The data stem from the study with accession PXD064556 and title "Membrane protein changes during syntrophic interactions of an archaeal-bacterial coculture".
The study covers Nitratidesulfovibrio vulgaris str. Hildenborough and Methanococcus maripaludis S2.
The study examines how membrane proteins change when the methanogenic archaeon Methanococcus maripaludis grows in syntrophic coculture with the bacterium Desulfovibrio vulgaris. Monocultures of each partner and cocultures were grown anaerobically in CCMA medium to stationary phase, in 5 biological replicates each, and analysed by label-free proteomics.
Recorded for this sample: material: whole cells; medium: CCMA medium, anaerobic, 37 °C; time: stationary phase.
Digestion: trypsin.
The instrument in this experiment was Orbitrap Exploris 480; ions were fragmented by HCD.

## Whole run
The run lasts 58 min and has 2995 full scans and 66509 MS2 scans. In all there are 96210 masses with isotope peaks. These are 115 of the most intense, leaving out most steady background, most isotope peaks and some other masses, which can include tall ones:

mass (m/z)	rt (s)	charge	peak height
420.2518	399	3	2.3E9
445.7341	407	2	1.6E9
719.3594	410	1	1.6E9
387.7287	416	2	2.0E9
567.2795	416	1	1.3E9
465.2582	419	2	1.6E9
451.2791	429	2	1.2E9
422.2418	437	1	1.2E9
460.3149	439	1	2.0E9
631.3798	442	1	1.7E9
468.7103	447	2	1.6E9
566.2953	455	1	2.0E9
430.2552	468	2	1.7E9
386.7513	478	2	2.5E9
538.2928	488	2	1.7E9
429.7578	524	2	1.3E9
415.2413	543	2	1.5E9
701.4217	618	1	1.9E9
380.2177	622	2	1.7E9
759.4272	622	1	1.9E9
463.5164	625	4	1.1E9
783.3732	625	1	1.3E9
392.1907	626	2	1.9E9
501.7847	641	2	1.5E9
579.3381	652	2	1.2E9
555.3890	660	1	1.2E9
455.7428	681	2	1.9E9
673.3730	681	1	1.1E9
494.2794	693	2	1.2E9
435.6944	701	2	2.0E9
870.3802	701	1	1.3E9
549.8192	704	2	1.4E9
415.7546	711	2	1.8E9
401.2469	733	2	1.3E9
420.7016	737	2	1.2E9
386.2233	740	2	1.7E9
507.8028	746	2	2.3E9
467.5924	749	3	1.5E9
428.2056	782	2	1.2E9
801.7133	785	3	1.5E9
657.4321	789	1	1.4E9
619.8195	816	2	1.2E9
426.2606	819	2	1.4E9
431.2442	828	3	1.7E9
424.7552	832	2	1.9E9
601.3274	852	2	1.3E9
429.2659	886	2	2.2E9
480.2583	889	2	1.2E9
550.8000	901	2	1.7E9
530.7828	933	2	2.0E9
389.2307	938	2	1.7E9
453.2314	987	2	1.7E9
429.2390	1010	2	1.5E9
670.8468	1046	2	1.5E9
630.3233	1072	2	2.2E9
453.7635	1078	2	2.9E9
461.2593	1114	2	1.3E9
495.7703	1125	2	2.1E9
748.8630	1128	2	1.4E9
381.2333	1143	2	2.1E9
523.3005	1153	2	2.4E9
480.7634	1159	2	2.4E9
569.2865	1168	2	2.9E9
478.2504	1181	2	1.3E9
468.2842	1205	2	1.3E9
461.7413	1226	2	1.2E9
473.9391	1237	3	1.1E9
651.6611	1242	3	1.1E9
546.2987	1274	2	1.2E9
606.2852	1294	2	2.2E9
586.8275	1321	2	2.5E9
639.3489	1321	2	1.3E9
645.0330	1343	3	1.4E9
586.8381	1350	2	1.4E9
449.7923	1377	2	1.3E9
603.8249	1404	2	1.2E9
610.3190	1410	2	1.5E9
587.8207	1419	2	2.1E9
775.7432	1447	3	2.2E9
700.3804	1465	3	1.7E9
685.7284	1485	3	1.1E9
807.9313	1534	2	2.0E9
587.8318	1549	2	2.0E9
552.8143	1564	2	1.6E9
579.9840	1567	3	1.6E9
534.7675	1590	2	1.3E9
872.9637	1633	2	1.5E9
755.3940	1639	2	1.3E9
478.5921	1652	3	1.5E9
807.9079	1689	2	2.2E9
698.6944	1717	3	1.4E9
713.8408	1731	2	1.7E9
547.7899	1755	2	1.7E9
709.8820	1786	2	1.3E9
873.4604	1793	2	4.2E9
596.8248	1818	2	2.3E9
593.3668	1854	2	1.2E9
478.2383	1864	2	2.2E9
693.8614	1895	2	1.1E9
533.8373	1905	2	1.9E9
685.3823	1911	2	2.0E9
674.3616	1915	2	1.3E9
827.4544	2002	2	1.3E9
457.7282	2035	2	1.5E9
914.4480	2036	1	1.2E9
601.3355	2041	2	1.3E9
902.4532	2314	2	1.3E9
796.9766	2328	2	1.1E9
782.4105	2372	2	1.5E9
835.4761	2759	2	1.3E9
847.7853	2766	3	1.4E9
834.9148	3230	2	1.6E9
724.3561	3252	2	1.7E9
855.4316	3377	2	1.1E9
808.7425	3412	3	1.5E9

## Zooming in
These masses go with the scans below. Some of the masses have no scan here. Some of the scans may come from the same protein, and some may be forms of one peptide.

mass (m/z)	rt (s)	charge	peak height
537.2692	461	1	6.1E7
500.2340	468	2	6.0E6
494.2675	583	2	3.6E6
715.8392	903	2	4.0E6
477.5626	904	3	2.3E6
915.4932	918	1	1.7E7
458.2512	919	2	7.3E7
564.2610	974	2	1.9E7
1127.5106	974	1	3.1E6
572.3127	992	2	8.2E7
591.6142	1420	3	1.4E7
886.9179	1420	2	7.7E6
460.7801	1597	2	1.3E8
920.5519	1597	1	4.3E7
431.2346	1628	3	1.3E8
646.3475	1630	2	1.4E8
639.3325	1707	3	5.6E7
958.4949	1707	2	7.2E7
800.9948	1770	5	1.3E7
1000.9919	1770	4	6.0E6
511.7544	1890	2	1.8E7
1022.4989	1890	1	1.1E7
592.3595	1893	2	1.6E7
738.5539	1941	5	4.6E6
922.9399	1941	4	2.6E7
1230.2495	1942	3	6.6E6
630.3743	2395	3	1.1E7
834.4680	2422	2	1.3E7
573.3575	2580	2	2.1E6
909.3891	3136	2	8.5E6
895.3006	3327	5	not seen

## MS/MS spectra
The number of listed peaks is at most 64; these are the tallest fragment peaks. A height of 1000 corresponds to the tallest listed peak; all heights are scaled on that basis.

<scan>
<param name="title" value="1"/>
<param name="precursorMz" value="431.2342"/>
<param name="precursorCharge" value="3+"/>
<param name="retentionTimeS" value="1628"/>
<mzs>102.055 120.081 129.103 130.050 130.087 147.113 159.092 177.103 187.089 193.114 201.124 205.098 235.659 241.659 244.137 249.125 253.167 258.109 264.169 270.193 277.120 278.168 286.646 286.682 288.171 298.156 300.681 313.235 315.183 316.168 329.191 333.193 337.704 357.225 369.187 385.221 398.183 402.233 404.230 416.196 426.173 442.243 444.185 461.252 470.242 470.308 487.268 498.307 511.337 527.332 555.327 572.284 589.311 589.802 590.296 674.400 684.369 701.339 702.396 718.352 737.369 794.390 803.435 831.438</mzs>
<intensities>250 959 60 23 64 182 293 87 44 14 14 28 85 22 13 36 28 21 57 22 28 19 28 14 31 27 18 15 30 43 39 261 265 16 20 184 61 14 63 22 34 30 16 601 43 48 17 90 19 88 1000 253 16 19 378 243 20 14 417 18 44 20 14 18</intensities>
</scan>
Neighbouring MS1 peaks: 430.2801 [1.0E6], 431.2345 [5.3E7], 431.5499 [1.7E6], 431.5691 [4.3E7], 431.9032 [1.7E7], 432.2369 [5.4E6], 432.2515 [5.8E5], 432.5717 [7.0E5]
Peak labels:
147.11	y1
333.19	y2
404.23	y3
461.25	y4
590.30	y5
737.37	y6
369.19	y6++
794.39	y7
589.80	y10++
270.19	b2
385.22	b3
193.11	b3++
498.31	b4
555.33	b5
278.17	b5++
702.40	b6
831.44	b7
129.10	y1-H2O
130.09	y1-NH3
315.18	y2-H2O
316.17	y2-NH3
572.28	y5-H2O
286.65	y5-H2O++
253.17	b2-NH3
357.23	a3
470.31	a4
527.33	a5
674.40	a6
177.10	GF-CO internal
205.10	GF internal
249.13	FE-CO internal
258.11	EGA internal
277.12	FE internal
442.24	RDLG internal
102.06	E immonium
120.08	F immonium
159.09	W immonium
Plausible peptides:
* IRDLGFEGAWK [confident, 99%]
Protein: Ornithine carbamoyltransferase (argF, Q72D35, Nitratidesulfovibrio vulgaris)

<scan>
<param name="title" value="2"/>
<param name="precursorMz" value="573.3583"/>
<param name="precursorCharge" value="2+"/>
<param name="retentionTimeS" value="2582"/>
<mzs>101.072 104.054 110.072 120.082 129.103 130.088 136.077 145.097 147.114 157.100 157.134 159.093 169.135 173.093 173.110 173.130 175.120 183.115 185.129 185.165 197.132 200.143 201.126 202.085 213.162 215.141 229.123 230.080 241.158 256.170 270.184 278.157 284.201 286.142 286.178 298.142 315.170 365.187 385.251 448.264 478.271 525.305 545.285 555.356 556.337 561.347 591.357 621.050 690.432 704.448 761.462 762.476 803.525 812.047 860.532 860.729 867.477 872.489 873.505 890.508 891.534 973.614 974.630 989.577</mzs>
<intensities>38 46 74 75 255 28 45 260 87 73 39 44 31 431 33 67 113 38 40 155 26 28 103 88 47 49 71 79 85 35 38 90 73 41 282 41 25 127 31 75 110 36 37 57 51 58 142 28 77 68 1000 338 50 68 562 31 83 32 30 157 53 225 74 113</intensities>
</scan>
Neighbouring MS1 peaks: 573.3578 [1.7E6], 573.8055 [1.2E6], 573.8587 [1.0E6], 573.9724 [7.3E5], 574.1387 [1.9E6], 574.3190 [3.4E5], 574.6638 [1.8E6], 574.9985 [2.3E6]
Peak labels:
147.11	y1
278.16	y2
365.19	y3
478.27	y4
591.36	y5
704.45	y6
761.46	y7
860.53	y8
973.61	y9
173.09	b2
286.18	b3
385.25	b4
555.36	b6
129.10	y1-H2O
130.09	y1-NH3
145.10	a2
157.13	AI-CO internal
173.13	LS-CO internal
183.12	LS-H2O internal
185.13	AI internal
185.17	IV-CO internal
201.13	LS internal
213.16	IV internal
270.18	IVG internal
284.20	AIV internal
104.05	M immonium
Plausible peptides:
* TAIVGILLSMK [confident, 99%]
Protein: UPF0212 protein MMP1509 (MMP1509, P0CW69, Methanococcus maripaludis)
Another precursor seems to contribute: GVVESLLGIMK (2+, m/z 573.34): b2 157.10, y4 448.26, y5 561.35, y8 890.51, y9 989.58

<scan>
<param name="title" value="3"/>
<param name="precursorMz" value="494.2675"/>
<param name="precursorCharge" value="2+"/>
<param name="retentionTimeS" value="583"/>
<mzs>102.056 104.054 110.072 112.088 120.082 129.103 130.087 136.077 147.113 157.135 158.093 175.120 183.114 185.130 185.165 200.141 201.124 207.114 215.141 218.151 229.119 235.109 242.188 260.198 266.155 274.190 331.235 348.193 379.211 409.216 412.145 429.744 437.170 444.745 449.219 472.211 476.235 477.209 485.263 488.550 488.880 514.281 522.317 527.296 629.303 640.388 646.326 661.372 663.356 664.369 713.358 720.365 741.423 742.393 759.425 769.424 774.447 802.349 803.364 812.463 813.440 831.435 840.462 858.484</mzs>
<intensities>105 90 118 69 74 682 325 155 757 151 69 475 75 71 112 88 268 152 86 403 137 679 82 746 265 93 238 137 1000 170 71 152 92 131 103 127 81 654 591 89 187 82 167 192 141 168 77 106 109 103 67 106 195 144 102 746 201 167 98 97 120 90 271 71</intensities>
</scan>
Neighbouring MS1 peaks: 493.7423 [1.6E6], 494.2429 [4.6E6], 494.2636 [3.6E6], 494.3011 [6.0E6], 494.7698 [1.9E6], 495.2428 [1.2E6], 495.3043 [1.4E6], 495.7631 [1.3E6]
Peak labels:
175.12	y1
266.16	y4++
646.33	y5
759.43	y6
858.48	y7
429.74	y7++
229.12	b2
158.09	y1-NH3
514.28	y4-NH3
629.30	y5-NH3
742.39	y6-NH3
102.06	a1
201.12	a2
485.26	p-H2O++
112.09	R-NH3 immonium
Plausible peptides:
* EVLDEARR [confident, 98%]
Protein: Flagellar assembly protein FliH (DVU_0311, Q72FA3, Nitratidesulfovibrio vulgaris)

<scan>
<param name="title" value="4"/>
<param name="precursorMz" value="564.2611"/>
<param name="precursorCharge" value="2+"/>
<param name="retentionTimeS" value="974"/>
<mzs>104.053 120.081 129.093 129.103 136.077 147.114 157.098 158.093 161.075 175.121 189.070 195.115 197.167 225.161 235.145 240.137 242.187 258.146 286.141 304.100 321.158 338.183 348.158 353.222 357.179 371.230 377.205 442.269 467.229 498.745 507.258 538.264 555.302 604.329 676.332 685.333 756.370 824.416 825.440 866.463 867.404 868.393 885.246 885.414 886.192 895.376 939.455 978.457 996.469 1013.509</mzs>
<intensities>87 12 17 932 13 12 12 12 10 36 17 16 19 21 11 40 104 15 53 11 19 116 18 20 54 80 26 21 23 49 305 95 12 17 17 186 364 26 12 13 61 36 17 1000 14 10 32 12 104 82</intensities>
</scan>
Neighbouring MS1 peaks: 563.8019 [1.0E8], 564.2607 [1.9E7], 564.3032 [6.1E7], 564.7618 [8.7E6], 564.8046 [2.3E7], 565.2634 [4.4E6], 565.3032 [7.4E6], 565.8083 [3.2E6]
Peak labels:
147.11	y1
377.21	y3
604.33	y5
824.42	y7
939.46	y8
996.47	y9
498.75	y9++
189.07	b2
304.10	b3
129.10	y1-H2O
258.15	y2-H2O
978.46	y9-H2O
161.08	a2
104.05	M immonium
136.08	Y immonium
Plausible peptides:
* MGDGYNITEK [probable, 90%]
Protein: ArnR1-like winged helix-turn-helix domain-containing protein (MMP0215, Q6M0Q4, Methanococcus maripaludis)
Another precursor seems to contribute: IKEAFAEYR (2+, m/z 563.80): y1 175.12, b2 242.19, y2 338.18, b3 371.23, b4 442.27, y3 467.23, y4 538.26, y5 685.33, y6 756.37, y7 885.41, y8 1013.51

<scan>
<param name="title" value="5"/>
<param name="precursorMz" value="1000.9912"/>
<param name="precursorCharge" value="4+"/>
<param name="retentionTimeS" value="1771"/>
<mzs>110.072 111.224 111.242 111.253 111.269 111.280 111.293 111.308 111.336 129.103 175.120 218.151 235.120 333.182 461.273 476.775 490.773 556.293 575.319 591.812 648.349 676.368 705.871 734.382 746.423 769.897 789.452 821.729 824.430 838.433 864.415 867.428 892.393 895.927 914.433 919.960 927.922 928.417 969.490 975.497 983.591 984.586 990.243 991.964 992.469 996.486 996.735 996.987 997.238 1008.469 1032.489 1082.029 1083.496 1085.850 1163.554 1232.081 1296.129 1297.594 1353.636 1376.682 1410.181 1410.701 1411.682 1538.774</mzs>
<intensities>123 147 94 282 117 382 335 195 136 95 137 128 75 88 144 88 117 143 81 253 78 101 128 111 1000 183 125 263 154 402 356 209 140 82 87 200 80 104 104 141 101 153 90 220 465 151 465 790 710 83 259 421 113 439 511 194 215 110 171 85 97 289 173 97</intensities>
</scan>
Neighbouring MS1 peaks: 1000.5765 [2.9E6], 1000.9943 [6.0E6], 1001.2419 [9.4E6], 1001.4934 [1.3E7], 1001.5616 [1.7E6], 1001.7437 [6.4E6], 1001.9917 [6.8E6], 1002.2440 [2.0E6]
Peak labels:
175.12	y1
867.43	y14++
1032.49	y17++
1082.03	y18++
1163.55	y19++
1232.08	y20++
821.73	y20+++
1296.13	y22++
864.42	y22+++
1353.64	y23++
1410.18	y24++
1085.85	y28+++
746.42	b6
490.77	b8++
556.29	b9++
591.81	b10++
648.35	b11++
1410.70	b12
705.87	b12++
734.38	b13++
1538.77	b14
769.90	b14++
838.43	b15++
919.96	b16++
969.49	b17++
996.49	p-H2O++++
996.74	p-NH3++++
235.12	PH internal
110.07	H immonium
996.99	p-NH3++++ M+1
997.24	p-NH3++++ M+2
Plausible peptides:
* IFLTRDPHMAIDGAHYVNTDVWASMGQEEEQKRR [probable, 90%]
Protein: Ornithine carbamoyltransferase (argF, Q72D35, Nitratidesulfovibrio vulgaris)

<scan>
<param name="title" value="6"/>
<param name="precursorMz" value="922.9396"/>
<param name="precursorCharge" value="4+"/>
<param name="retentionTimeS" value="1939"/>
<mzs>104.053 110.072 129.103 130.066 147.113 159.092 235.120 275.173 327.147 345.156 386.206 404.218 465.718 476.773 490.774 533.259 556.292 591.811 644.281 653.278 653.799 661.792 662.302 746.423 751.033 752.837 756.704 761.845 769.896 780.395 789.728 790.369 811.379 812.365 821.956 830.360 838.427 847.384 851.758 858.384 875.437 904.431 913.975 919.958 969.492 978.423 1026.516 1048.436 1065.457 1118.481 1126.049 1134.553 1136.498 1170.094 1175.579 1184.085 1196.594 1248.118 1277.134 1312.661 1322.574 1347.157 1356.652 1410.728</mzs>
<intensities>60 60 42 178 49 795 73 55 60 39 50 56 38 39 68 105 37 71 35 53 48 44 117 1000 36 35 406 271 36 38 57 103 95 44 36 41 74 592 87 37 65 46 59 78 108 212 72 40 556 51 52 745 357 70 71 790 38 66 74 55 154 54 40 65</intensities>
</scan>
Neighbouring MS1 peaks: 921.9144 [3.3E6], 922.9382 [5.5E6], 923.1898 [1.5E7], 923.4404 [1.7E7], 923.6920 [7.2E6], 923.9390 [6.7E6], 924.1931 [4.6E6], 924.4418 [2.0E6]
Relative to scan 5, the neutral mass is about 312.21 Da lighter. Recurring here: scan 5's b8++, b9++, b10++, b12, b14++, b15++, b16++ and b17++.
Peak labels:
147.11	y1
275.17	y2
404.22	y3
533.26	y4
662.30	y5
790.37	y6
847.38	y7
978.42	y8
1065.46	y9
1136.50	y10
1322.57	y11
661.79	y11++
746.42	b6
490.77	b8++
556.29	b9++
591.81	b10++
1410.73	b12
769.90	b14++
838.43	b15++
919.96	b16++
969.49	b17++
1026.52	b18++
1134.55	b20++
756.70	b20+++
1184.09	b21++
789.73	b21+++
1277.13	b22++
851.76	b22+++
875.44	b23+++
129.10	y1-H2O
386.21	y3-H2O
830.36	y7-NH3
1048.44	y9-NH3
1118.48	y10-H2O
653.28	y11-NH3++
1126.05	b20-NH3++
1175.58	b21-NH3++
1347.16	b24-H2O++
235.12	PH internal
327.15	WAS-H2O internal
345.16	WAS internal
104.05	M immonium
110.07	H immonium
159.09	W immonium
Plausible peptides:
* IFLTRDPHMAIDGAHYVNTDVWASMGQEEEQK [confident, 99%]
Protein: Ornithine carbamoyltransferase (argF, Q72D35, Nitratidesulfovibrio vulgaris)

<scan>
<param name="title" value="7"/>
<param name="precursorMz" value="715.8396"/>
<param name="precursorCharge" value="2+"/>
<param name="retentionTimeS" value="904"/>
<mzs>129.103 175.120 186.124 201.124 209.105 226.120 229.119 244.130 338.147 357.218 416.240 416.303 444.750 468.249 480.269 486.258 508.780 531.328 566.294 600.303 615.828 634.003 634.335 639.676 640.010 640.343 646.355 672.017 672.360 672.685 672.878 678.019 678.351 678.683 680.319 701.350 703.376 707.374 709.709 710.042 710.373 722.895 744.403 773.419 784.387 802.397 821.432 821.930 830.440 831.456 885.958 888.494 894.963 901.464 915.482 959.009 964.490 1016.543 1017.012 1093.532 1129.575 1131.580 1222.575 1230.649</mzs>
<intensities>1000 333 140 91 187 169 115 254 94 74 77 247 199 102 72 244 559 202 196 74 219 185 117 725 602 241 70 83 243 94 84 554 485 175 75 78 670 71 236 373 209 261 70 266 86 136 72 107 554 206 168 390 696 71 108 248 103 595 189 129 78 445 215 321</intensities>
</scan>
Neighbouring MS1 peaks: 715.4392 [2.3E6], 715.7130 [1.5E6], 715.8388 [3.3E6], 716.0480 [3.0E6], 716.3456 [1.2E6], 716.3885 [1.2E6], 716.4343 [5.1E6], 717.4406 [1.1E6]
Peak labels:
175.12	y1
744.40	y8
964.49	y10
1093.53	y11
1222.58	y12
680.32	y13++
209.11	b2
338.15	b3
Plausible peptides:
* AHEEGYAAGLDAAR [probable, 90%]
Protein: Flagellar assembly protein FliH (DVU_0311, Q72FA3, Nitratidesulfovibrio vulgaris)

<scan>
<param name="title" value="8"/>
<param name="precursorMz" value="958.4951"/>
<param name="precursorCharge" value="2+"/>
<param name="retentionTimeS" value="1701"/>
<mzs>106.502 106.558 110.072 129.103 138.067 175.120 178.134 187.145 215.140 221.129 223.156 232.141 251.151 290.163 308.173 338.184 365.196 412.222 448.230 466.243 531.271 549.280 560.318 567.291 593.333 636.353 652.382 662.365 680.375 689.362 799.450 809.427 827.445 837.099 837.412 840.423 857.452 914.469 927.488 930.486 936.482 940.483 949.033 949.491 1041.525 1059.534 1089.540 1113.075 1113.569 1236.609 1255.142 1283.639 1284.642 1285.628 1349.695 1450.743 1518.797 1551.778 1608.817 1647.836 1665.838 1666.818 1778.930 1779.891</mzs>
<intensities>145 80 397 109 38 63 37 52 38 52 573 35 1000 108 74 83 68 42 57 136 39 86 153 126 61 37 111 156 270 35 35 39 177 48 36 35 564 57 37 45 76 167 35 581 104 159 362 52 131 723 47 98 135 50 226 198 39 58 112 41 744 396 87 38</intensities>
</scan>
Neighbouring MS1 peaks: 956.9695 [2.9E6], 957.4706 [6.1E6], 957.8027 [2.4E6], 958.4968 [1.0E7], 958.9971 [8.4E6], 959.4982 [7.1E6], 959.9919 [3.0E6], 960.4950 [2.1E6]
Peak labels:
175.12	y1
232.14	y2
560.32	y5
689.36	y6
857.45	y8
1089.54	y10
1236.61	y11
1349.70	y12
1450.74	y13
1551.78	y14
1608.82	y15
1665.84	y16
1778.93	y17
251.15	b2
308.17	b3
365.20	b4
466.24	b5
567.29	b6
680.38	b7
827.45	b8
1059.53	b10
840.42	y8-NH3
1647.84	y16-H2O
290.16	b3-H2O
448.23	b5-H2O
549.28	b6-H2O
662.37	b7-H2O
809.43	b8-H2O
940.48	b9-H2O
1041.53	b10-H2O
223.16	a2
652.38	a7
799.45	a8
949.49	p-H2O++
187.15	TI-CO internal
215.14	TI internal
110.07	H immonium
Plausible peptides:
* HLGGTTIFMTPAESQLGR [confident, 99%]
Protein: Ornithine carbamoyltransferase (argF, Q72D35, Nitratidesulfovibrio vulgaris)

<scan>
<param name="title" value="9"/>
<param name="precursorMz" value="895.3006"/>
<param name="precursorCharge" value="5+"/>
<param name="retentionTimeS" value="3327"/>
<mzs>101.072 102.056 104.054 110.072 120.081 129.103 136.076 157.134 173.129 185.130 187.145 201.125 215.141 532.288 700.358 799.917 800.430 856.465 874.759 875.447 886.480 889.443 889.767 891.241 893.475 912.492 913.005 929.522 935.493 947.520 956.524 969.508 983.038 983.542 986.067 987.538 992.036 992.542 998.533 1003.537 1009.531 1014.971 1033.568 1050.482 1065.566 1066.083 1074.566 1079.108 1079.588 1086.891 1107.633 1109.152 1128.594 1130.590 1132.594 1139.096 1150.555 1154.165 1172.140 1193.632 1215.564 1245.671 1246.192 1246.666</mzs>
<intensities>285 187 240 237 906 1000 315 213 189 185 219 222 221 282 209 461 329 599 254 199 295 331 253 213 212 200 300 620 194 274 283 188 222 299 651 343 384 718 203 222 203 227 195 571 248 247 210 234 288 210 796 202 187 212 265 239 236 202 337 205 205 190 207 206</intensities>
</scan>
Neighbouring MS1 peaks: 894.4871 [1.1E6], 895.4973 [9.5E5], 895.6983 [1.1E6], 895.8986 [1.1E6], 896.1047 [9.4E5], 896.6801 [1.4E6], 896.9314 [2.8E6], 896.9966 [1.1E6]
Peak labels:
929.52	y15++
986.07	y16++
1079.11	y18++
1107.63	y19++
1172.14	y20++
1245.67	y21++
799.92	b14++
856.47	b15++
913.01	b16++
956.52	b17++
992.04	b18++
1065.57	b19++
129.10	y1-H2O
947.52	b17-H2O++
983.04	b18-H2O++
983.54	b18-NH3++
101.07	Q immonium
102.06	E immonium
110.07	H immonium
120.08	F immonium
136.08	Y immonium
992.54	b18++ M+1
Plausible peptides:
* AKPETGELNRFQLNLLSAFEGSVLSLDEIEKLYIEHKLK [probable, 90%]
Protein: ArnR1-like winged helix-turn-helix domain-containing protein (MMP0215, Q6M0Q4, Methanococcus maripaludis)

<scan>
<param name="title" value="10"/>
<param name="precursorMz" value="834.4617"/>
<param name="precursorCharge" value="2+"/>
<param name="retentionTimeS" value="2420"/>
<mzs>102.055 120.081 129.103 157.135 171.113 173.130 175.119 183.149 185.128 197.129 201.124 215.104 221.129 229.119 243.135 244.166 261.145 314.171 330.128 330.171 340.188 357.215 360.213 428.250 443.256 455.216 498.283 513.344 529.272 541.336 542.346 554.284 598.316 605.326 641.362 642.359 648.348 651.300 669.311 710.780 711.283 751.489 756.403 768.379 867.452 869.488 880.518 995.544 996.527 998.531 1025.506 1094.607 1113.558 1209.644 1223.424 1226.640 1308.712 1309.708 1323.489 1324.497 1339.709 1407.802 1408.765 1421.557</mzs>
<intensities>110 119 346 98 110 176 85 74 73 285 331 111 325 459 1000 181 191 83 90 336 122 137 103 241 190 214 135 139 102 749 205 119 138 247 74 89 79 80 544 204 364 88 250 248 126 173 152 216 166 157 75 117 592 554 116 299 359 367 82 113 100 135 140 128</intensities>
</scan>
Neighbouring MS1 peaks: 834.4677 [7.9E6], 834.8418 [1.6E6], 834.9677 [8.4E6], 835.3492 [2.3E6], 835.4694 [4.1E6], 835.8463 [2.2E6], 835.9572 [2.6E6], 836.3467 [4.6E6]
Peak labels:
261.15	y2
360.21	y3
185.13	b2
428.25	b4
541.34	b5
880.52	b8
995.54	b9
498.28	b9++
1094.61	b10
1209.64	b11
605.33	b11++
1308.71	b12
243.14	y2-H2O
157.14	a2
513.34	a5
314.17	VDV internal
330.13	DVD internal
340.19	PLE internal
357.22	LKD internal
455.22	PLED internal
554.28	PLEDV internal
669.31	PLEDVD internal
102.06	E immonium
1309.71	b12 M+1
Plausible peptides:
* ALKDIPLEDVDVVEI [confident, 99%]
Protein: UPF0212 protein MMP1509 (MMP1509, P0CW69, Methanococcus maripaludis)

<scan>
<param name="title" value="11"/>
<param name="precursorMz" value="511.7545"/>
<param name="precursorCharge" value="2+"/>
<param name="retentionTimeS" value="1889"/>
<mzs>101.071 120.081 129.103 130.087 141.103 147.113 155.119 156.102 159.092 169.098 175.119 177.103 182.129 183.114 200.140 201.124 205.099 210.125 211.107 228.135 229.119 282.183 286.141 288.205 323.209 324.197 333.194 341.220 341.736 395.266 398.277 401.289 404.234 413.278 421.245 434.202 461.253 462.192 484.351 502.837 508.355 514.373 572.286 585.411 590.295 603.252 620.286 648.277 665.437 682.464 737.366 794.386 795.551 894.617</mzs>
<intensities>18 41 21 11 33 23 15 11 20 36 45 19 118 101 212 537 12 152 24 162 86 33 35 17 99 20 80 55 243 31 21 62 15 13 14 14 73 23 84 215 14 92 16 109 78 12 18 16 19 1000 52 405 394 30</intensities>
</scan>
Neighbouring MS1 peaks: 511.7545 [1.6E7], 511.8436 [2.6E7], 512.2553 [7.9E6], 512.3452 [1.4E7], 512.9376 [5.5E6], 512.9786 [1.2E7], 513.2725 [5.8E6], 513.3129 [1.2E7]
Relative to scan 1, the neutral mass is about 269.19 Da lighter. Shared peaks include scan 1's y1, y2, y3, y4, y5, y6 and y7. Shifted by that mass: that scan's b4 to 229.12 (b2 here), b5 to 286.14 (b3 here).
Peak labels:
147.11	y1
333.19	y2
404.23	y3
461.25	y4
590.30	y5
737.37	y6
794.39	y7
229.12	b2
286.14	b3
129.10	y1-H2O
130.09	y1-NH3
572.29	y5-H2O
211.11	b2-H2O
201.12	a2
120.08	F immonium
159.09	W immonium
Plausible peptides:
* DLGFEGAWK [confident, 99%]
Protein: Ornithine carbamoyltransferase (argF, Q72D35, Nitratidesulfovibrio vulgaris)
Another precursor seems to contribute: QVLPAIIIR (2+, m/z 511.84): y1 175.12, b2 228.14, y2 288.21, b3 341.22, y3 401.29, y4 514.37, y5 585.41, y6 682.46, y7 795.55, y8 894.62

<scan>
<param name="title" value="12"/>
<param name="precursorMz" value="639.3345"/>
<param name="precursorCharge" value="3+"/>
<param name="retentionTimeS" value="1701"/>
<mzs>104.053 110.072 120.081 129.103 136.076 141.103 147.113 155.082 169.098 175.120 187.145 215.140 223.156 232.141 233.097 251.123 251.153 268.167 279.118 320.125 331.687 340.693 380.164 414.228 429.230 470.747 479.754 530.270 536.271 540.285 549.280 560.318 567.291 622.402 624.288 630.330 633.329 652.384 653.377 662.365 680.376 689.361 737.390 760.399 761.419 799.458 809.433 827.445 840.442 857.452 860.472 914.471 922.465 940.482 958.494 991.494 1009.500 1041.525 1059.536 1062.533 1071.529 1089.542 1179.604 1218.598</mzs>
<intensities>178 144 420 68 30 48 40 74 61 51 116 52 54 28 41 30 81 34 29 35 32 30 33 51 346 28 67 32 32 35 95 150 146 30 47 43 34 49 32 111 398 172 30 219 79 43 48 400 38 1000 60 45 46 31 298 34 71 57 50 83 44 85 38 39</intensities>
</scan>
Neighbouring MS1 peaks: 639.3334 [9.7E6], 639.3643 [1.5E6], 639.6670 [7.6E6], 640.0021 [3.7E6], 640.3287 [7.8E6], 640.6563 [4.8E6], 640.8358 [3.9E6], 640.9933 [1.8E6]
Same neutral mass as scan 8, in a different charge state and at about the same time. Recurring here: that scan's b8, b10, y1, y2, y5, y6, y8 and y10.
Peak labels:
175.12	y1
232.14	y2
560.32	y5
689.36	y6
760.40	y7
857.45	y8
429.23	y8++
1089.54	y10
251.15	b2
567.29	b6
680.38	b7
340.69	b7++
827.45	b8
414.23	b8++
958.49	b9
1059.54	b10
530.27	b10++
1071.53	y10-H2O
536.27	y10-H2O++
1218.60	y11-H2O
549.28	b6-H2O
662.37	b7-H2O
331.69	b7-H2O++
809.43	b8-H2O
940.48	b9-H2O
1041.53	b10-H2O
223.16	a2
652.38	a7
633.33	p-H2O+++
141.10	PA-CO internal
169.10	PA internal
187.15	TI-CO internal
215.14	TI internal
233.10	MT internal
251.12	FM-CO internal
279.12	FM internal
380.16	FMT internal
104.05	M immonium
110.07	H immonium
120.08	F immonium
Plausible peptides:
* HLGGTTIFMTPAESQLGR [confident, 99%]
Protein: Ornithine carbamoyltransferase (argF, Q72D35, Nitratidesulfovibrio vulgaris)

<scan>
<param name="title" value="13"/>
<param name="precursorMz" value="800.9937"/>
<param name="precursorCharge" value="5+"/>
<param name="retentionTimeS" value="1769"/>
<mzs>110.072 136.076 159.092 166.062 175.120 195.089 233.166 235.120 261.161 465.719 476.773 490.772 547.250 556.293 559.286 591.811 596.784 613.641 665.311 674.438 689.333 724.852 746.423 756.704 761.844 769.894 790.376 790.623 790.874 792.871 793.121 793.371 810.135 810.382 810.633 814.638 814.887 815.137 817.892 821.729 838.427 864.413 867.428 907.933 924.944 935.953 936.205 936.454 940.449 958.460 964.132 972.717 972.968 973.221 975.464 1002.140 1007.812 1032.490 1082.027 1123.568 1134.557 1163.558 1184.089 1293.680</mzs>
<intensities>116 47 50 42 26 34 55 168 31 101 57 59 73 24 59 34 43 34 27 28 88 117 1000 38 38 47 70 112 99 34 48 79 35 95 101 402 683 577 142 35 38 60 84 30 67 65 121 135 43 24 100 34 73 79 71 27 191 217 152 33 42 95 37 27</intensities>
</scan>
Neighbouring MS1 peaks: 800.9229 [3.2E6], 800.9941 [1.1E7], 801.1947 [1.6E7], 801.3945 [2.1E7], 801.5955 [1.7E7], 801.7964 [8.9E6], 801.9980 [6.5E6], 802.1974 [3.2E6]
Same neutral mass as scan 5, in a different charge state and at about the same time. Recurring here: that scan's b15++, y1, y14++, y17++, y18++, y19++, y20+++ and y22+++.
Peak labels:
175.12	y1
689.33	y11++
724.85	y12++
817.89	y13++
867.43	y14++
924.94	y15++
975.46	y16++
1032.49	y17++
1082.03	y18++
1163.56	y19++
821.73	y20+++
864.41	y22+++
940.45	y24+++
964.13	y25+++
1007.81	y26+++
261.16	b2
746.42	b6
490.77	b8++
556.29	b9++
591.81	b10++
769.89	b14++
838.43	b15++
559.29	b15+++
613.64	b16+++
1134.56	b20++
756.70	b20+++
1184.09	b21++
233.17	a2
235.12	PH internal
665.31	PHMAID internal
110.07	H immonium
136.08	Y immonium
159.09	W immonium
Plausible peptides:
* IFLTRDPHMAIDGAHYVNTDVWASMGQEEEQKRR [confident, 99%]
Protein: Ornithine carbamoyltransferase (argF, Q72D35, Nitratidesulfovibrio vulgaris)

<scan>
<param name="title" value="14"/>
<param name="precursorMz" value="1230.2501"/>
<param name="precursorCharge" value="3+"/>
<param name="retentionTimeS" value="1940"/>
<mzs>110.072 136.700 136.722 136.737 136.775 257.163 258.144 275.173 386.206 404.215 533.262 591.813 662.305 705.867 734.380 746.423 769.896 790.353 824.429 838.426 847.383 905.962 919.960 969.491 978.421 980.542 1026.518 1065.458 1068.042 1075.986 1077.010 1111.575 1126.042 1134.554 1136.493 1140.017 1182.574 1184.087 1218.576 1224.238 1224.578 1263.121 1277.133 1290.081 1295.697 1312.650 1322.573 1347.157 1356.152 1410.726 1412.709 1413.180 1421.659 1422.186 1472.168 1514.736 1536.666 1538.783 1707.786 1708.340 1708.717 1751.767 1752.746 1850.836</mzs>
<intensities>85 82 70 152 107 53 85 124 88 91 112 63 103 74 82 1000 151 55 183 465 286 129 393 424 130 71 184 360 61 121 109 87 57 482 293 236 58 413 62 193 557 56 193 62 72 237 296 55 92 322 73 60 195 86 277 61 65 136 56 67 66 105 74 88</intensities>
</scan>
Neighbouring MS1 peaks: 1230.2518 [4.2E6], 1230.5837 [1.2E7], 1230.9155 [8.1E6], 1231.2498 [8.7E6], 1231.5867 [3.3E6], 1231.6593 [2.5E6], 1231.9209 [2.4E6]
The same neutral mass as scan 6, at another charge and at about the same time. Recurring here: scan 6's y4, y5, y6, y7, y8, y9, y10 and y11.
Peak labels:
275.17	y2
404.22	y3
533.26	y4
662.31	y5
790.35	y6
847.38	y7
978.42	y8
1065.46	y9
1136.49	y10
1322.57	y11
1421.66	y12
1536.67	y13
1751.77	y15
1850.84	y16
1075.99	y18++
1140.02	y20++
1472.17	y26++
746.42	b6
980.54	b8
1111.58	b9
591.81	b10++
1295.70	b11
1410.73	b12
705.87	b12++
734.38	b13++
1538.78	b14
769.90	b14++
838.43	b15++
919.96	b16++
969.49	b17++
1026.52	b18++
1134.55	b20++
1184.09	b21++
1277.13	b22++
1312.65	b23++
1356.15	b24++
1707.79	b30++
257.16	y2-H2O
258.14	y2-NH3
386.21	y3-H2O
1068.04	b19-H2O++
1126.04	b20-NH3++
1347.16	b24-H2O++
1413.18	b25-NH3++
1224.24	p-H2O+++
1224.58	p-NH3+++
110.07	H immonium
Plausible peptides:
* IFLTRDPHMAIDGAHYVNTDVWASMGQEEEQK [confident, 99%]
Protein: Ornithine carbamoyltransferase (argF, Q72D35, Nitratidesulfovibrio vulgaris)

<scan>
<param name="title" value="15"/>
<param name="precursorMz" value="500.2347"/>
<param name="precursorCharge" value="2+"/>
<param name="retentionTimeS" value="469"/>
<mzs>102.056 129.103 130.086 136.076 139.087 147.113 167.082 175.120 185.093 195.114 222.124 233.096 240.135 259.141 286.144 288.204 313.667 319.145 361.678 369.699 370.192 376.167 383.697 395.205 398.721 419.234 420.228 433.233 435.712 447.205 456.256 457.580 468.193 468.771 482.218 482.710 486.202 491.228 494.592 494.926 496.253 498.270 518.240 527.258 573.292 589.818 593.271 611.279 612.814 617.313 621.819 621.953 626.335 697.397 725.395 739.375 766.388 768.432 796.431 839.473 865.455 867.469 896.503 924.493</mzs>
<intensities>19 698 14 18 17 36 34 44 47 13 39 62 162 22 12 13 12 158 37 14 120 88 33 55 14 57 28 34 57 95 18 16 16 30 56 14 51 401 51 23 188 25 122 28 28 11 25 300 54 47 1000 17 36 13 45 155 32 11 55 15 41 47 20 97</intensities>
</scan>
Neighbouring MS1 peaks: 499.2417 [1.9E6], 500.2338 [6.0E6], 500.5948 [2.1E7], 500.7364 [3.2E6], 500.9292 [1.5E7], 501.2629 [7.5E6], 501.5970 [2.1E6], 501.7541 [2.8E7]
Peak labels:
175.12	y1
395.21	y3
496.25	y4
611.28	y5
739.38	y6
370.19	y6++
435.71	y7++
593.27	y5-H2O
361.68	y6-NH3++
486.20	b4-H2O
102.06	a1
233.10	a2
491.23	p-H2O++
136.08	Y immonium
Plausible peptides:
* EMKDTGYR [confident, 99%]
Protein: Ornithine carbamoyltransferase (argF, Q72D35, Nitratidesulfovibrio vulgaris)

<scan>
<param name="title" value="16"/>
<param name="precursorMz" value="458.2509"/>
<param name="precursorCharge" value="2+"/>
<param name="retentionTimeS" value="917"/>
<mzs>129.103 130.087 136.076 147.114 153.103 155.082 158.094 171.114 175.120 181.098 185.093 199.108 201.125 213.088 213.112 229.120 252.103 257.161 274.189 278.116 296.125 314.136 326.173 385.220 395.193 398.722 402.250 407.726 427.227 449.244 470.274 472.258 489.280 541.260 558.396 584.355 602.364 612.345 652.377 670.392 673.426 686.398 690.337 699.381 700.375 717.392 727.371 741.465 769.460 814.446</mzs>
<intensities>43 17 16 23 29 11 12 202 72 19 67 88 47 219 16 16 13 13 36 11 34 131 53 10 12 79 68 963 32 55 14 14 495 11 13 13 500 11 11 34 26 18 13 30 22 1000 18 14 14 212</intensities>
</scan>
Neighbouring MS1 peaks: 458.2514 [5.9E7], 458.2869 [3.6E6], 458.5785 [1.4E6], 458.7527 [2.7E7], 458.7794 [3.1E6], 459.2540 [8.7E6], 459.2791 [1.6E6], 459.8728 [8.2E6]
Peak labels:
175.12	y1
274.19	y2
402.25	y3
489.28	y4
602.36	y5
717.39	y6
814.45	y7
407.73	y7++
199.11	b2
314.14	b3
158.09	y1-NH3
257.16	y2-NH3
385.22	y3-NH3
472.26	y4-NH3
584.36	y5-H2O
699.38	y6-H2O
398.72	y7-H2O++
181.10	b2-H2O
296.13	b3-H2O
171.11	a2
449.24	p-H2O++
185.09	PD-CO internal
201.13	LS internal
213.09	PD internal
229.12	DL internal
326.17	PDL internal
Plausible peptides:
* TPDLSQVR [confident, 99%]
Protein: Ornithine carbamoyltransferase (argF, Q72D35, Nitratidesulfovibrio vulgaris)

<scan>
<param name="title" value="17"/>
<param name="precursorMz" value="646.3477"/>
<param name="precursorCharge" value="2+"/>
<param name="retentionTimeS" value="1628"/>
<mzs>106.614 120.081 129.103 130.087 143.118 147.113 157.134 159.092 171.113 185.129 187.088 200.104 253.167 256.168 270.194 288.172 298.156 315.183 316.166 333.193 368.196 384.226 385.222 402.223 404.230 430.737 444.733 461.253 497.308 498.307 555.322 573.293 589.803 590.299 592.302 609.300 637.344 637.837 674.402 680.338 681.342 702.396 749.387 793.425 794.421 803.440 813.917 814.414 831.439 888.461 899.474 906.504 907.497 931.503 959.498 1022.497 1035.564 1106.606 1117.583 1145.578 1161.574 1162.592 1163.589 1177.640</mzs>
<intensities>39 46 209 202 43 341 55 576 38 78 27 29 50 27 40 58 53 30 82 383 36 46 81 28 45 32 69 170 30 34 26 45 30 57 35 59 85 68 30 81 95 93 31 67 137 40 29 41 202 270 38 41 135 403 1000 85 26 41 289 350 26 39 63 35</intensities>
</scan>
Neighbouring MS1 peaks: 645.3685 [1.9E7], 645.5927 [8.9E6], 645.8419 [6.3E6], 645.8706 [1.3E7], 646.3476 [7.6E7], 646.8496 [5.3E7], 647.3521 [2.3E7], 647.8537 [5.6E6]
The same neutral mass as scan 1, in a different charge state and at about the same time. Recurring here: that scan's b6, b7, y1, y2, y3, y4, y5 and y10++.
Peak labels:
147.11	y1
333.19	y2
404.23	y3
461.25	y4
590.30	y5
1022.50	y9
589.80	y10++
270.19	b2
385.22	b3
498.31	b4
555.32	b5
702.40	b6
831.44	b7
888.46	b8
444.73	b8++
959.50	b9
1145.58	b10
573.29	b10++
129.10	y1-H2O
130.09	y1-NH3
315.18	y2-H2O
316.17	y2-NH3
1161.57	y10-NH3
253.17	b2-NH3
368.20	b3-NH3
814.41	b7-NH3
674.40	a6
803.44	a7
931.50	a9
1117.58	a10
637.34	p-H2O++
637.84	p-NH3++
143.12	LG-CO internal
171.11	LG internal
120.08	F immonium
159.09	W immonium
Plausible peptides:
* IRDLGFEGAWK [confident, 99%]
Protein: Ornithine carbamoyltransferase (argF, Q72D35, Nitratidesulfovibrio vulgaris)
Another precursor seems to contribute: IAAQLLAGNGFSK (2+, m/z 645.37): b2 185.13, b3 256.17, b4 384.23, b5 497.31, y6 609.30, y7 680.34, y8 793.43, y9 906.50

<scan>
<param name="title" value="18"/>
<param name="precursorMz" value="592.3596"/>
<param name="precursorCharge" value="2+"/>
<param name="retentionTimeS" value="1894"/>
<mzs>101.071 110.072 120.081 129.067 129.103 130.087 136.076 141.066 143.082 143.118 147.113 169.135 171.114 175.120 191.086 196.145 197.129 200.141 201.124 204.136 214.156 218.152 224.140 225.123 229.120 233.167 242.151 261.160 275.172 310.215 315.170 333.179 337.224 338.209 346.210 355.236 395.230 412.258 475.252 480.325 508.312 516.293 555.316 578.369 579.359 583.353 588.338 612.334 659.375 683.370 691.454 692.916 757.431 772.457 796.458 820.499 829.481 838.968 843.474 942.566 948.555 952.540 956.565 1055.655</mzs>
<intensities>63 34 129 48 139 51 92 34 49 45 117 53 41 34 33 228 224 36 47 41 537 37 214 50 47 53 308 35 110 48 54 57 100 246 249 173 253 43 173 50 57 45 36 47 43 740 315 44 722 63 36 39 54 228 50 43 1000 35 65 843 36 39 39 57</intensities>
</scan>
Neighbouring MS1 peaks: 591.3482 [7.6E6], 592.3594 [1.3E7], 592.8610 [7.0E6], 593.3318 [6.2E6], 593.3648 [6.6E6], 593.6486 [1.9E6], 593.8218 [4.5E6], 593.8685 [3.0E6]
Peak labels:
147.11	y1
218.15	y2
275.17	y3
346.21	y4
475.25	y5
588.34	y6
659.38	y7
772.46	y8
829.48	y9
942.57	y10
1055.66	y11
242.15	b2
355.24	b3
412.26	b4
129.10	y1-H2O
130.09	y1-NH3
200.14	y2-H2O
201.12	y2-NH3
224.14	b2-H2O
225.12	b2-NH3
337.22	b3-H2O
338.21	b3-NH3
395.23	b4-NH3
508.31	b5-NH3
578.37	b6-H2O
691.45	b7-H2O
820.50	b8-H2O
948.56	b10-H2O
101.07	a1
214.16	a2
583.35	p-H2O++
129.07	AG internal
143.12	LG-CO internal
171.11	LG internal
Plausible peptides:
* QLLGLALEAGAK [confident, 99%]
Protein: Ornithine carbamoyltransferase (argF, Q72D35, Nitratidesulfovibrio vulgaris)

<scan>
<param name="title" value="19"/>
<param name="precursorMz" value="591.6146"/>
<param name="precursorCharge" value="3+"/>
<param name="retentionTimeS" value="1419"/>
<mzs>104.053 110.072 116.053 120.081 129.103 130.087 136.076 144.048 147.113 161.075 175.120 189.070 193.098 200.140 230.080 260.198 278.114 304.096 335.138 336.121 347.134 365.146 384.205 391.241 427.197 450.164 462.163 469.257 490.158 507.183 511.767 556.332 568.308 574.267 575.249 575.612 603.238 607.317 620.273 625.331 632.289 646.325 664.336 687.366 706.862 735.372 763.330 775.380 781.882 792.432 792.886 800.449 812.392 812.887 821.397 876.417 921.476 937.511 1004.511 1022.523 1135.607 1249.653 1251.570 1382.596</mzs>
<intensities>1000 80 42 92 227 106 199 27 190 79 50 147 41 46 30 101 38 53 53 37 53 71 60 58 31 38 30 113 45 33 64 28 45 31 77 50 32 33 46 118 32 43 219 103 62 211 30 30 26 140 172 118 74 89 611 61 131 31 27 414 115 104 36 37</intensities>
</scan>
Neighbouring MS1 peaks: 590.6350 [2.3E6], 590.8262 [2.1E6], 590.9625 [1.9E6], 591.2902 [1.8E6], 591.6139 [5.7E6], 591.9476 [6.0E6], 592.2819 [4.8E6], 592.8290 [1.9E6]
Relative to scan 4, this peptide measures about 645.31 Da heavier. The peaks in common include that scan's b2, b3 and y1. Shifted by that mass, divided by the ion's charge: that scan's y3 to 1022.52 (y9 here), y5 to 1249.65 (y11 here), y9++ to 821.40 (y15++ here).
Peak labels:
147.11	y1
260.20	y2
391.24	y3
607.32	y5
664.34	y6
792.43	y7
921.48	y8
1022.52	y9
511.77	y9++
1135.61	y10
568.31	y10++
1249.65	y11
625.33	y11++
706.86	y12++
735.37	y13++
792.89	y14++
821.40	y15++
189.07	b2
304.10	b3
1382.60	b13
129.10	y1-H2O
130.09	y1-NH3
646.33	y6-H2O
1004.51	y9-H2O
812.39	y15-H2O++
812.89	y15-NH3++
575.25	b11-NH3++
161.08	a2
230.08	GDG internal
278.11	YN internal
335.14	GYN internal
336.12	DGY internal
450.16	DGYN internal
104.05	M immonium
136.08	Y immonium
Plausible peptides:
* MGDGYNITEKGSEMLK [confident, 99%]
Protein: ArnR1-like winged helix-turn-helix domain-containing protein (MMP0215, Q6M0Q4, Methanococcus maripaludis)

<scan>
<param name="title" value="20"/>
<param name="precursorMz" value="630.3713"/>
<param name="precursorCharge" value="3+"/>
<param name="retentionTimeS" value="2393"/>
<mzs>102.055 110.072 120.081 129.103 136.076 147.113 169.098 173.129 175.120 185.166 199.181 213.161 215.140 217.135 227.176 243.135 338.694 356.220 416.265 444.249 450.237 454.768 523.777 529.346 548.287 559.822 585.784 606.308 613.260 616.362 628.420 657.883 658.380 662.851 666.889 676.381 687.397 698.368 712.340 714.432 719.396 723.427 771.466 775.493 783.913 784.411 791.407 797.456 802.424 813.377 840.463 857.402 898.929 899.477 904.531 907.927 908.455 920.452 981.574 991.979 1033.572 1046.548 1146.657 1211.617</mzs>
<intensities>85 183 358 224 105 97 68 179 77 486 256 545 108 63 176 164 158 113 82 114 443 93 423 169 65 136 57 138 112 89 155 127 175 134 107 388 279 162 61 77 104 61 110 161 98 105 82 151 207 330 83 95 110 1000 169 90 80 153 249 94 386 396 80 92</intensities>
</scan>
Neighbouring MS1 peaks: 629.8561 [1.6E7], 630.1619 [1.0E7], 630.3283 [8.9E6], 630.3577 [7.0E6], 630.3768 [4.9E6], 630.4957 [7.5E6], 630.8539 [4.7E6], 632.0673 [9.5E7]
Peak labels:
147.11	y1
444.25	y4
658.38	y6
771.47	y7
454.77	y8++
797.46	b7
981.57	b9
559.82	b10++
616.36	b11++
666.89	b12++
723.43	b13++
129.10	y1-H2O
657.88	b12-H2O++
714.43	b13-H2O++
102.06	E immonium
110.07	H immonium
Plausible peptides:
* RAVIEEVLAHLTLPAEK [probable, 90%]
Protein: Flagellar assembly protein FliH (DVU_0311, Q72FA3, Nitratidesulfovibrio vulgaris)

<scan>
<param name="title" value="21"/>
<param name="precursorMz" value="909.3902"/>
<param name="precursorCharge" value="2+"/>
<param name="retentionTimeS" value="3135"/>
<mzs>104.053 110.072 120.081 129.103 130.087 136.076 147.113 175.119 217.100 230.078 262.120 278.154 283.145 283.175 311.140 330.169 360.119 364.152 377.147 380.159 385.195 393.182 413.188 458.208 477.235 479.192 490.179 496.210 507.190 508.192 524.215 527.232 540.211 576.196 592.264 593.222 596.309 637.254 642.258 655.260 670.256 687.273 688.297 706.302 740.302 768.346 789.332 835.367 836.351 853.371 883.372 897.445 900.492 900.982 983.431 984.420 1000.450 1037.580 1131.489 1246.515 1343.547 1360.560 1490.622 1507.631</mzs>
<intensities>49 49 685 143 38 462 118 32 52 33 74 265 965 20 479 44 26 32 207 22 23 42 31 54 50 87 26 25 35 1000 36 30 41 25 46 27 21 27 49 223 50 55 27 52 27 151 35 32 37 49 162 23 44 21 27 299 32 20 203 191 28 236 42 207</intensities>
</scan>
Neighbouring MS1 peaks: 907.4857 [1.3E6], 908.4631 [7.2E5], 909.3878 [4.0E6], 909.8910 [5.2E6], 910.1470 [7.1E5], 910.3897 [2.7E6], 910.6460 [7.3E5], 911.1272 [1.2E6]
Peak labels: -
Plausible peptides: not identified

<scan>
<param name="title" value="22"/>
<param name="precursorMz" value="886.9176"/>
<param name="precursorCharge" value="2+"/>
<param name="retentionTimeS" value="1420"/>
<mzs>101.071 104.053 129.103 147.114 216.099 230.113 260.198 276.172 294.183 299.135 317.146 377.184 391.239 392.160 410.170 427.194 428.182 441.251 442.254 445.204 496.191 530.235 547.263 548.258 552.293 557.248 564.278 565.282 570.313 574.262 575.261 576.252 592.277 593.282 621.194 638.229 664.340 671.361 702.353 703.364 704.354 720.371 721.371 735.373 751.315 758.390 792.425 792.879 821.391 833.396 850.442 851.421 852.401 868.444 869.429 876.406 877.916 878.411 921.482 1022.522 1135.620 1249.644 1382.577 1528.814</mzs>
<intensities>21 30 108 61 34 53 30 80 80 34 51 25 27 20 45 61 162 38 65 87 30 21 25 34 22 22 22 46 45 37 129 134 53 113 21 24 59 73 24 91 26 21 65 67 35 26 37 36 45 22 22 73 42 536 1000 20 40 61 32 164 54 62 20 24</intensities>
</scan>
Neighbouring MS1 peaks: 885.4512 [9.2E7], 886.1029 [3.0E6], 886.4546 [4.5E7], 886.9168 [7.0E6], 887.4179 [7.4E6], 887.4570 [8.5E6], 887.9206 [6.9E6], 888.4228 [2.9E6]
Same neutral mass as scan 19, at another charge and at about the same time. The peaks in common include that scan's y7, y8, y9, y10, y11, y13++, y14++ and y15++.
Peak labels:
147.11	y1
260.20	y2
391.24	y3
664.34	y6
792.43	y7
921.48	y8
1022.52	y9
1135.62	y10
1249.64	y11
735.37	y13++
792.88	y14++
821.39	y15++
638.23	b6
751.32	b7
1382.58	b13
129.10	y1-H2O
621.19	b6-NH3
877.92	p-H2O++
878.41	p-NH3++
104.05	M immonium
Plausible peptides:
* MGDGYNITEKGSEMLK [confident, 99%]
Protein: ArnR1-like winged helix-turn-helix domain-containing protein (MMP0215, Q6M0Q4, Methanococcus maripaludis)

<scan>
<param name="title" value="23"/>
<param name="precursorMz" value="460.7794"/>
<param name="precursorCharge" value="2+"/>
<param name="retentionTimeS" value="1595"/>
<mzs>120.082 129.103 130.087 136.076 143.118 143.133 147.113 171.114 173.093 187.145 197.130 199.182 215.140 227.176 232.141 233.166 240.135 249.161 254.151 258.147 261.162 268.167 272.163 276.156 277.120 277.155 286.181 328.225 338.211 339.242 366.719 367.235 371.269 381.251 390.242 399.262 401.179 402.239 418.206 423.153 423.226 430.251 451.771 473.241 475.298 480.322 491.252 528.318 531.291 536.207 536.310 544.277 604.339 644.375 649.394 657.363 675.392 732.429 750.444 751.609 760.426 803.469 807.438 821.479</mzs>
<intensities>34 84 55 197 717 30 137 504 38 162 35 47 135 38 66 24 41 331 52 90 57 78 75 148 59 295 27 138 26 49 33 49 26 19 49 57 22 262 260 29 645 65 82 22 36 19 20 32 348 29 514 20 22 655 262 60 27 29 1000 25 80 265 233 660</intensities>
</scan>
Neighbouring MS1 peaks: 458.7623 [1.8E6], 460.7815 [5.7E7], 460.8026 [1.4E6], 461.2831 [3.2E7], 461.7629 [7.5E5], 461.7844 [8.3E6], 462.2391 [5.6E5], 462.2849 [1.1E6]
Peak labels:
147.11	y1
276.16	y2
423.23	y3
536.31	y4
649.39	y5
750.44	y6
821.48	y7
171.11	b2
272.16	b3
129.10	y1-H2O
130.09	y1-NH3
258.15	y2-H2O
732.43	y6-H2O
366.72	y6-H2O++
803.47	y7-H2O
402.24	y7-H2O++
254.15	b3-H2O
367.24	b4-H2O
480.32	b5-H2O
143.12	a2
451.77	p-H2O++
173.09	AT internal
187.15	TL-CO internal
197.13	TL-H2O internal
199.18	LI-CO internal
215.14	TL internal
227.18	LI internal
233.17	IF-CO internal
261.16	IF internal
277.12	FE internal
328.23	TLI internal
399.26	ATLI internal
120.08	F immonium
Plausible peptides:
* VATLIFEK [confident, 99%]
Protein: Ornithine carbamoyltransferase (argF, Q72D35, Nitratidesulfovibrio vulgaris)
Another precursor seems to contribute: IYLLGEGR (2+, m/z 460.77): y2 232.14, b2 277.16, b3 390.24, y4 418.21, y5 531.29, y6 644.38, y7 807.44

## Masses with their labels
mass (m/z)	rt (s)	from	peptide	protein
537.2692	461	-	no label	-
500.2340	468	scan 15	EMKDTGYR	argF
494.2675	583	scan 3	EVLDEARR	Flagellar assembly protein FliH (Q72FA3)
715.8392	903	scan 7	AHEEGYAAGLDAAR	Flagellar assembly protein FliH (Q72FA3)
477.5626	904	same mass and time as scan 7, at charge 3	AHEEGYAAGLDAAR	Flagellar assembly protein FliH (Q72FA3)
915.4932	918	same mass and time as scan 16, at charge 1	TPDLSQVR	argF
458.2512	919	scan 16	TPDLSQVR	argF
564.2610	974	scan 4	MGDGYNITEK	ArnR1-like winged helix-turn-helix domain-containing protein (Q6M0Q4)
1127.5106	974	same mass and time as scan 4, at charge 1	MGDGYNITEK	ArnR1-like winged helix-turn-helix domain-containing protein (Q6M0Q4)
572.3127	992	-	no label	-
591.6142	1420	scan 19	MGDGYNITEKGSEMLK	ArnR1-like winged helix-turn-helix domain-containing protein (Q6M0Q4)
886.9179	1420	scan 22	MGDGYNITEKGSEMLK	ArnR1-like winged helix-turn-helix domain-containing protein (Q6M0Q4)
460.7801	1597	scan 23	VATLIFEK	argF
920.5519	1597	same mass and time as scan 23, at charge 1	VATLIFEK	argF
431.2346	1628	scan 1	IRDLGFEGAWK	argF
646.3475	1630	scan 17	IRDLGFEGAWK	argF
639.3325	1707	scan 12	HLGGTTIFMTPAESQLGR	argF
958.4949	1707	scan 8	HLGGTTIFMTPAESQLGR	argF
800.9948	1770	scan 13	IFLTRDPHMAIDGAHYVNTDVWASMGQEEEQKRR	argF
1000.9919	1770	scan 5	IFLTRDPHMAIDGAHYVNTDVWASMGQEEEQKRR	argF
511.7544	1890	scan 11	DLGFEGAWK	argF
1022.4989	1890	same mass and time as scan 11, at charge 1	DLGFEGAWK	argF
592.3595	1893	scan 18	QLLGLALEAGAK	argF
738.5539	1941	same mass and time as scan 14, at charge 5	IFLTRDPHMAIDGAHYVNTDVWASMGQEEEQK	argF
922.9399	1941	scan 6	IFLTRDPHMAIDGAHYVNTDVWASMGQEEEQK	argF
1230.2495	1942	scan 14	IFLTRDPHMAIDGAHYVNTDVWASMGQEEEQK	argF
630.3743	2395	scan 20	RAVIEEVLAHLTLPAEK	Flagellar assembly protein FliH (Q72FA3)
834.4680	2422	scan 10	ALKDIPLEDVDVVEI	MMP1509
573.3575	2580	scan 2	TAIVGILLSMK	MMP1509
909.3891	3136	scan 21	no label	-
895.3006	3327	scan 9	AKPETGELNRFQLNLLSAFEGSVLSLDEIEKLYIEHKLK	ArnR1-like winged helix-turn-helix domain-containing protein (Q6M0Q4)

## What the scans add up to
- Scans 1, 5, 6, 8, 11, 12, 13, 14, 15, 16, 17, 18 and 23: 9 peptides of Ornithine carbamoyltransferase (argF, Q72D35, Nitratidesulfovibrio vulgaris). These scans cover residues 8-18, 25-32, 40-47, 62-79, 142-149 and 187-232 of its 300 residues.
- Scans 2 and 10: 2 peptides of UPF0212 protein MMP1509 (MMP1509, P0CW69, Methanococcus maripaludis). These scans cover residues 68-78 and 99-113 of its 113 residues.
- Scans 3, 7 and 20: 3 peptides of Flagellar assembly protein FliH (DVU_0311, Q72FA3, Nitratidesulfovibrio vulgaris). These scans cover residues 59-66, 75-88 and 224-240 of its 250 residues.
- Scans 4, 9, 19 and 22: 3 peptides of ArnR1-like winged helix-turn-helix domain-containing protein (MMP0215, Q6M0Q4, Methanococcus maripaludis). These scans cover residues 2-40 and 118-133 of its 136 residues.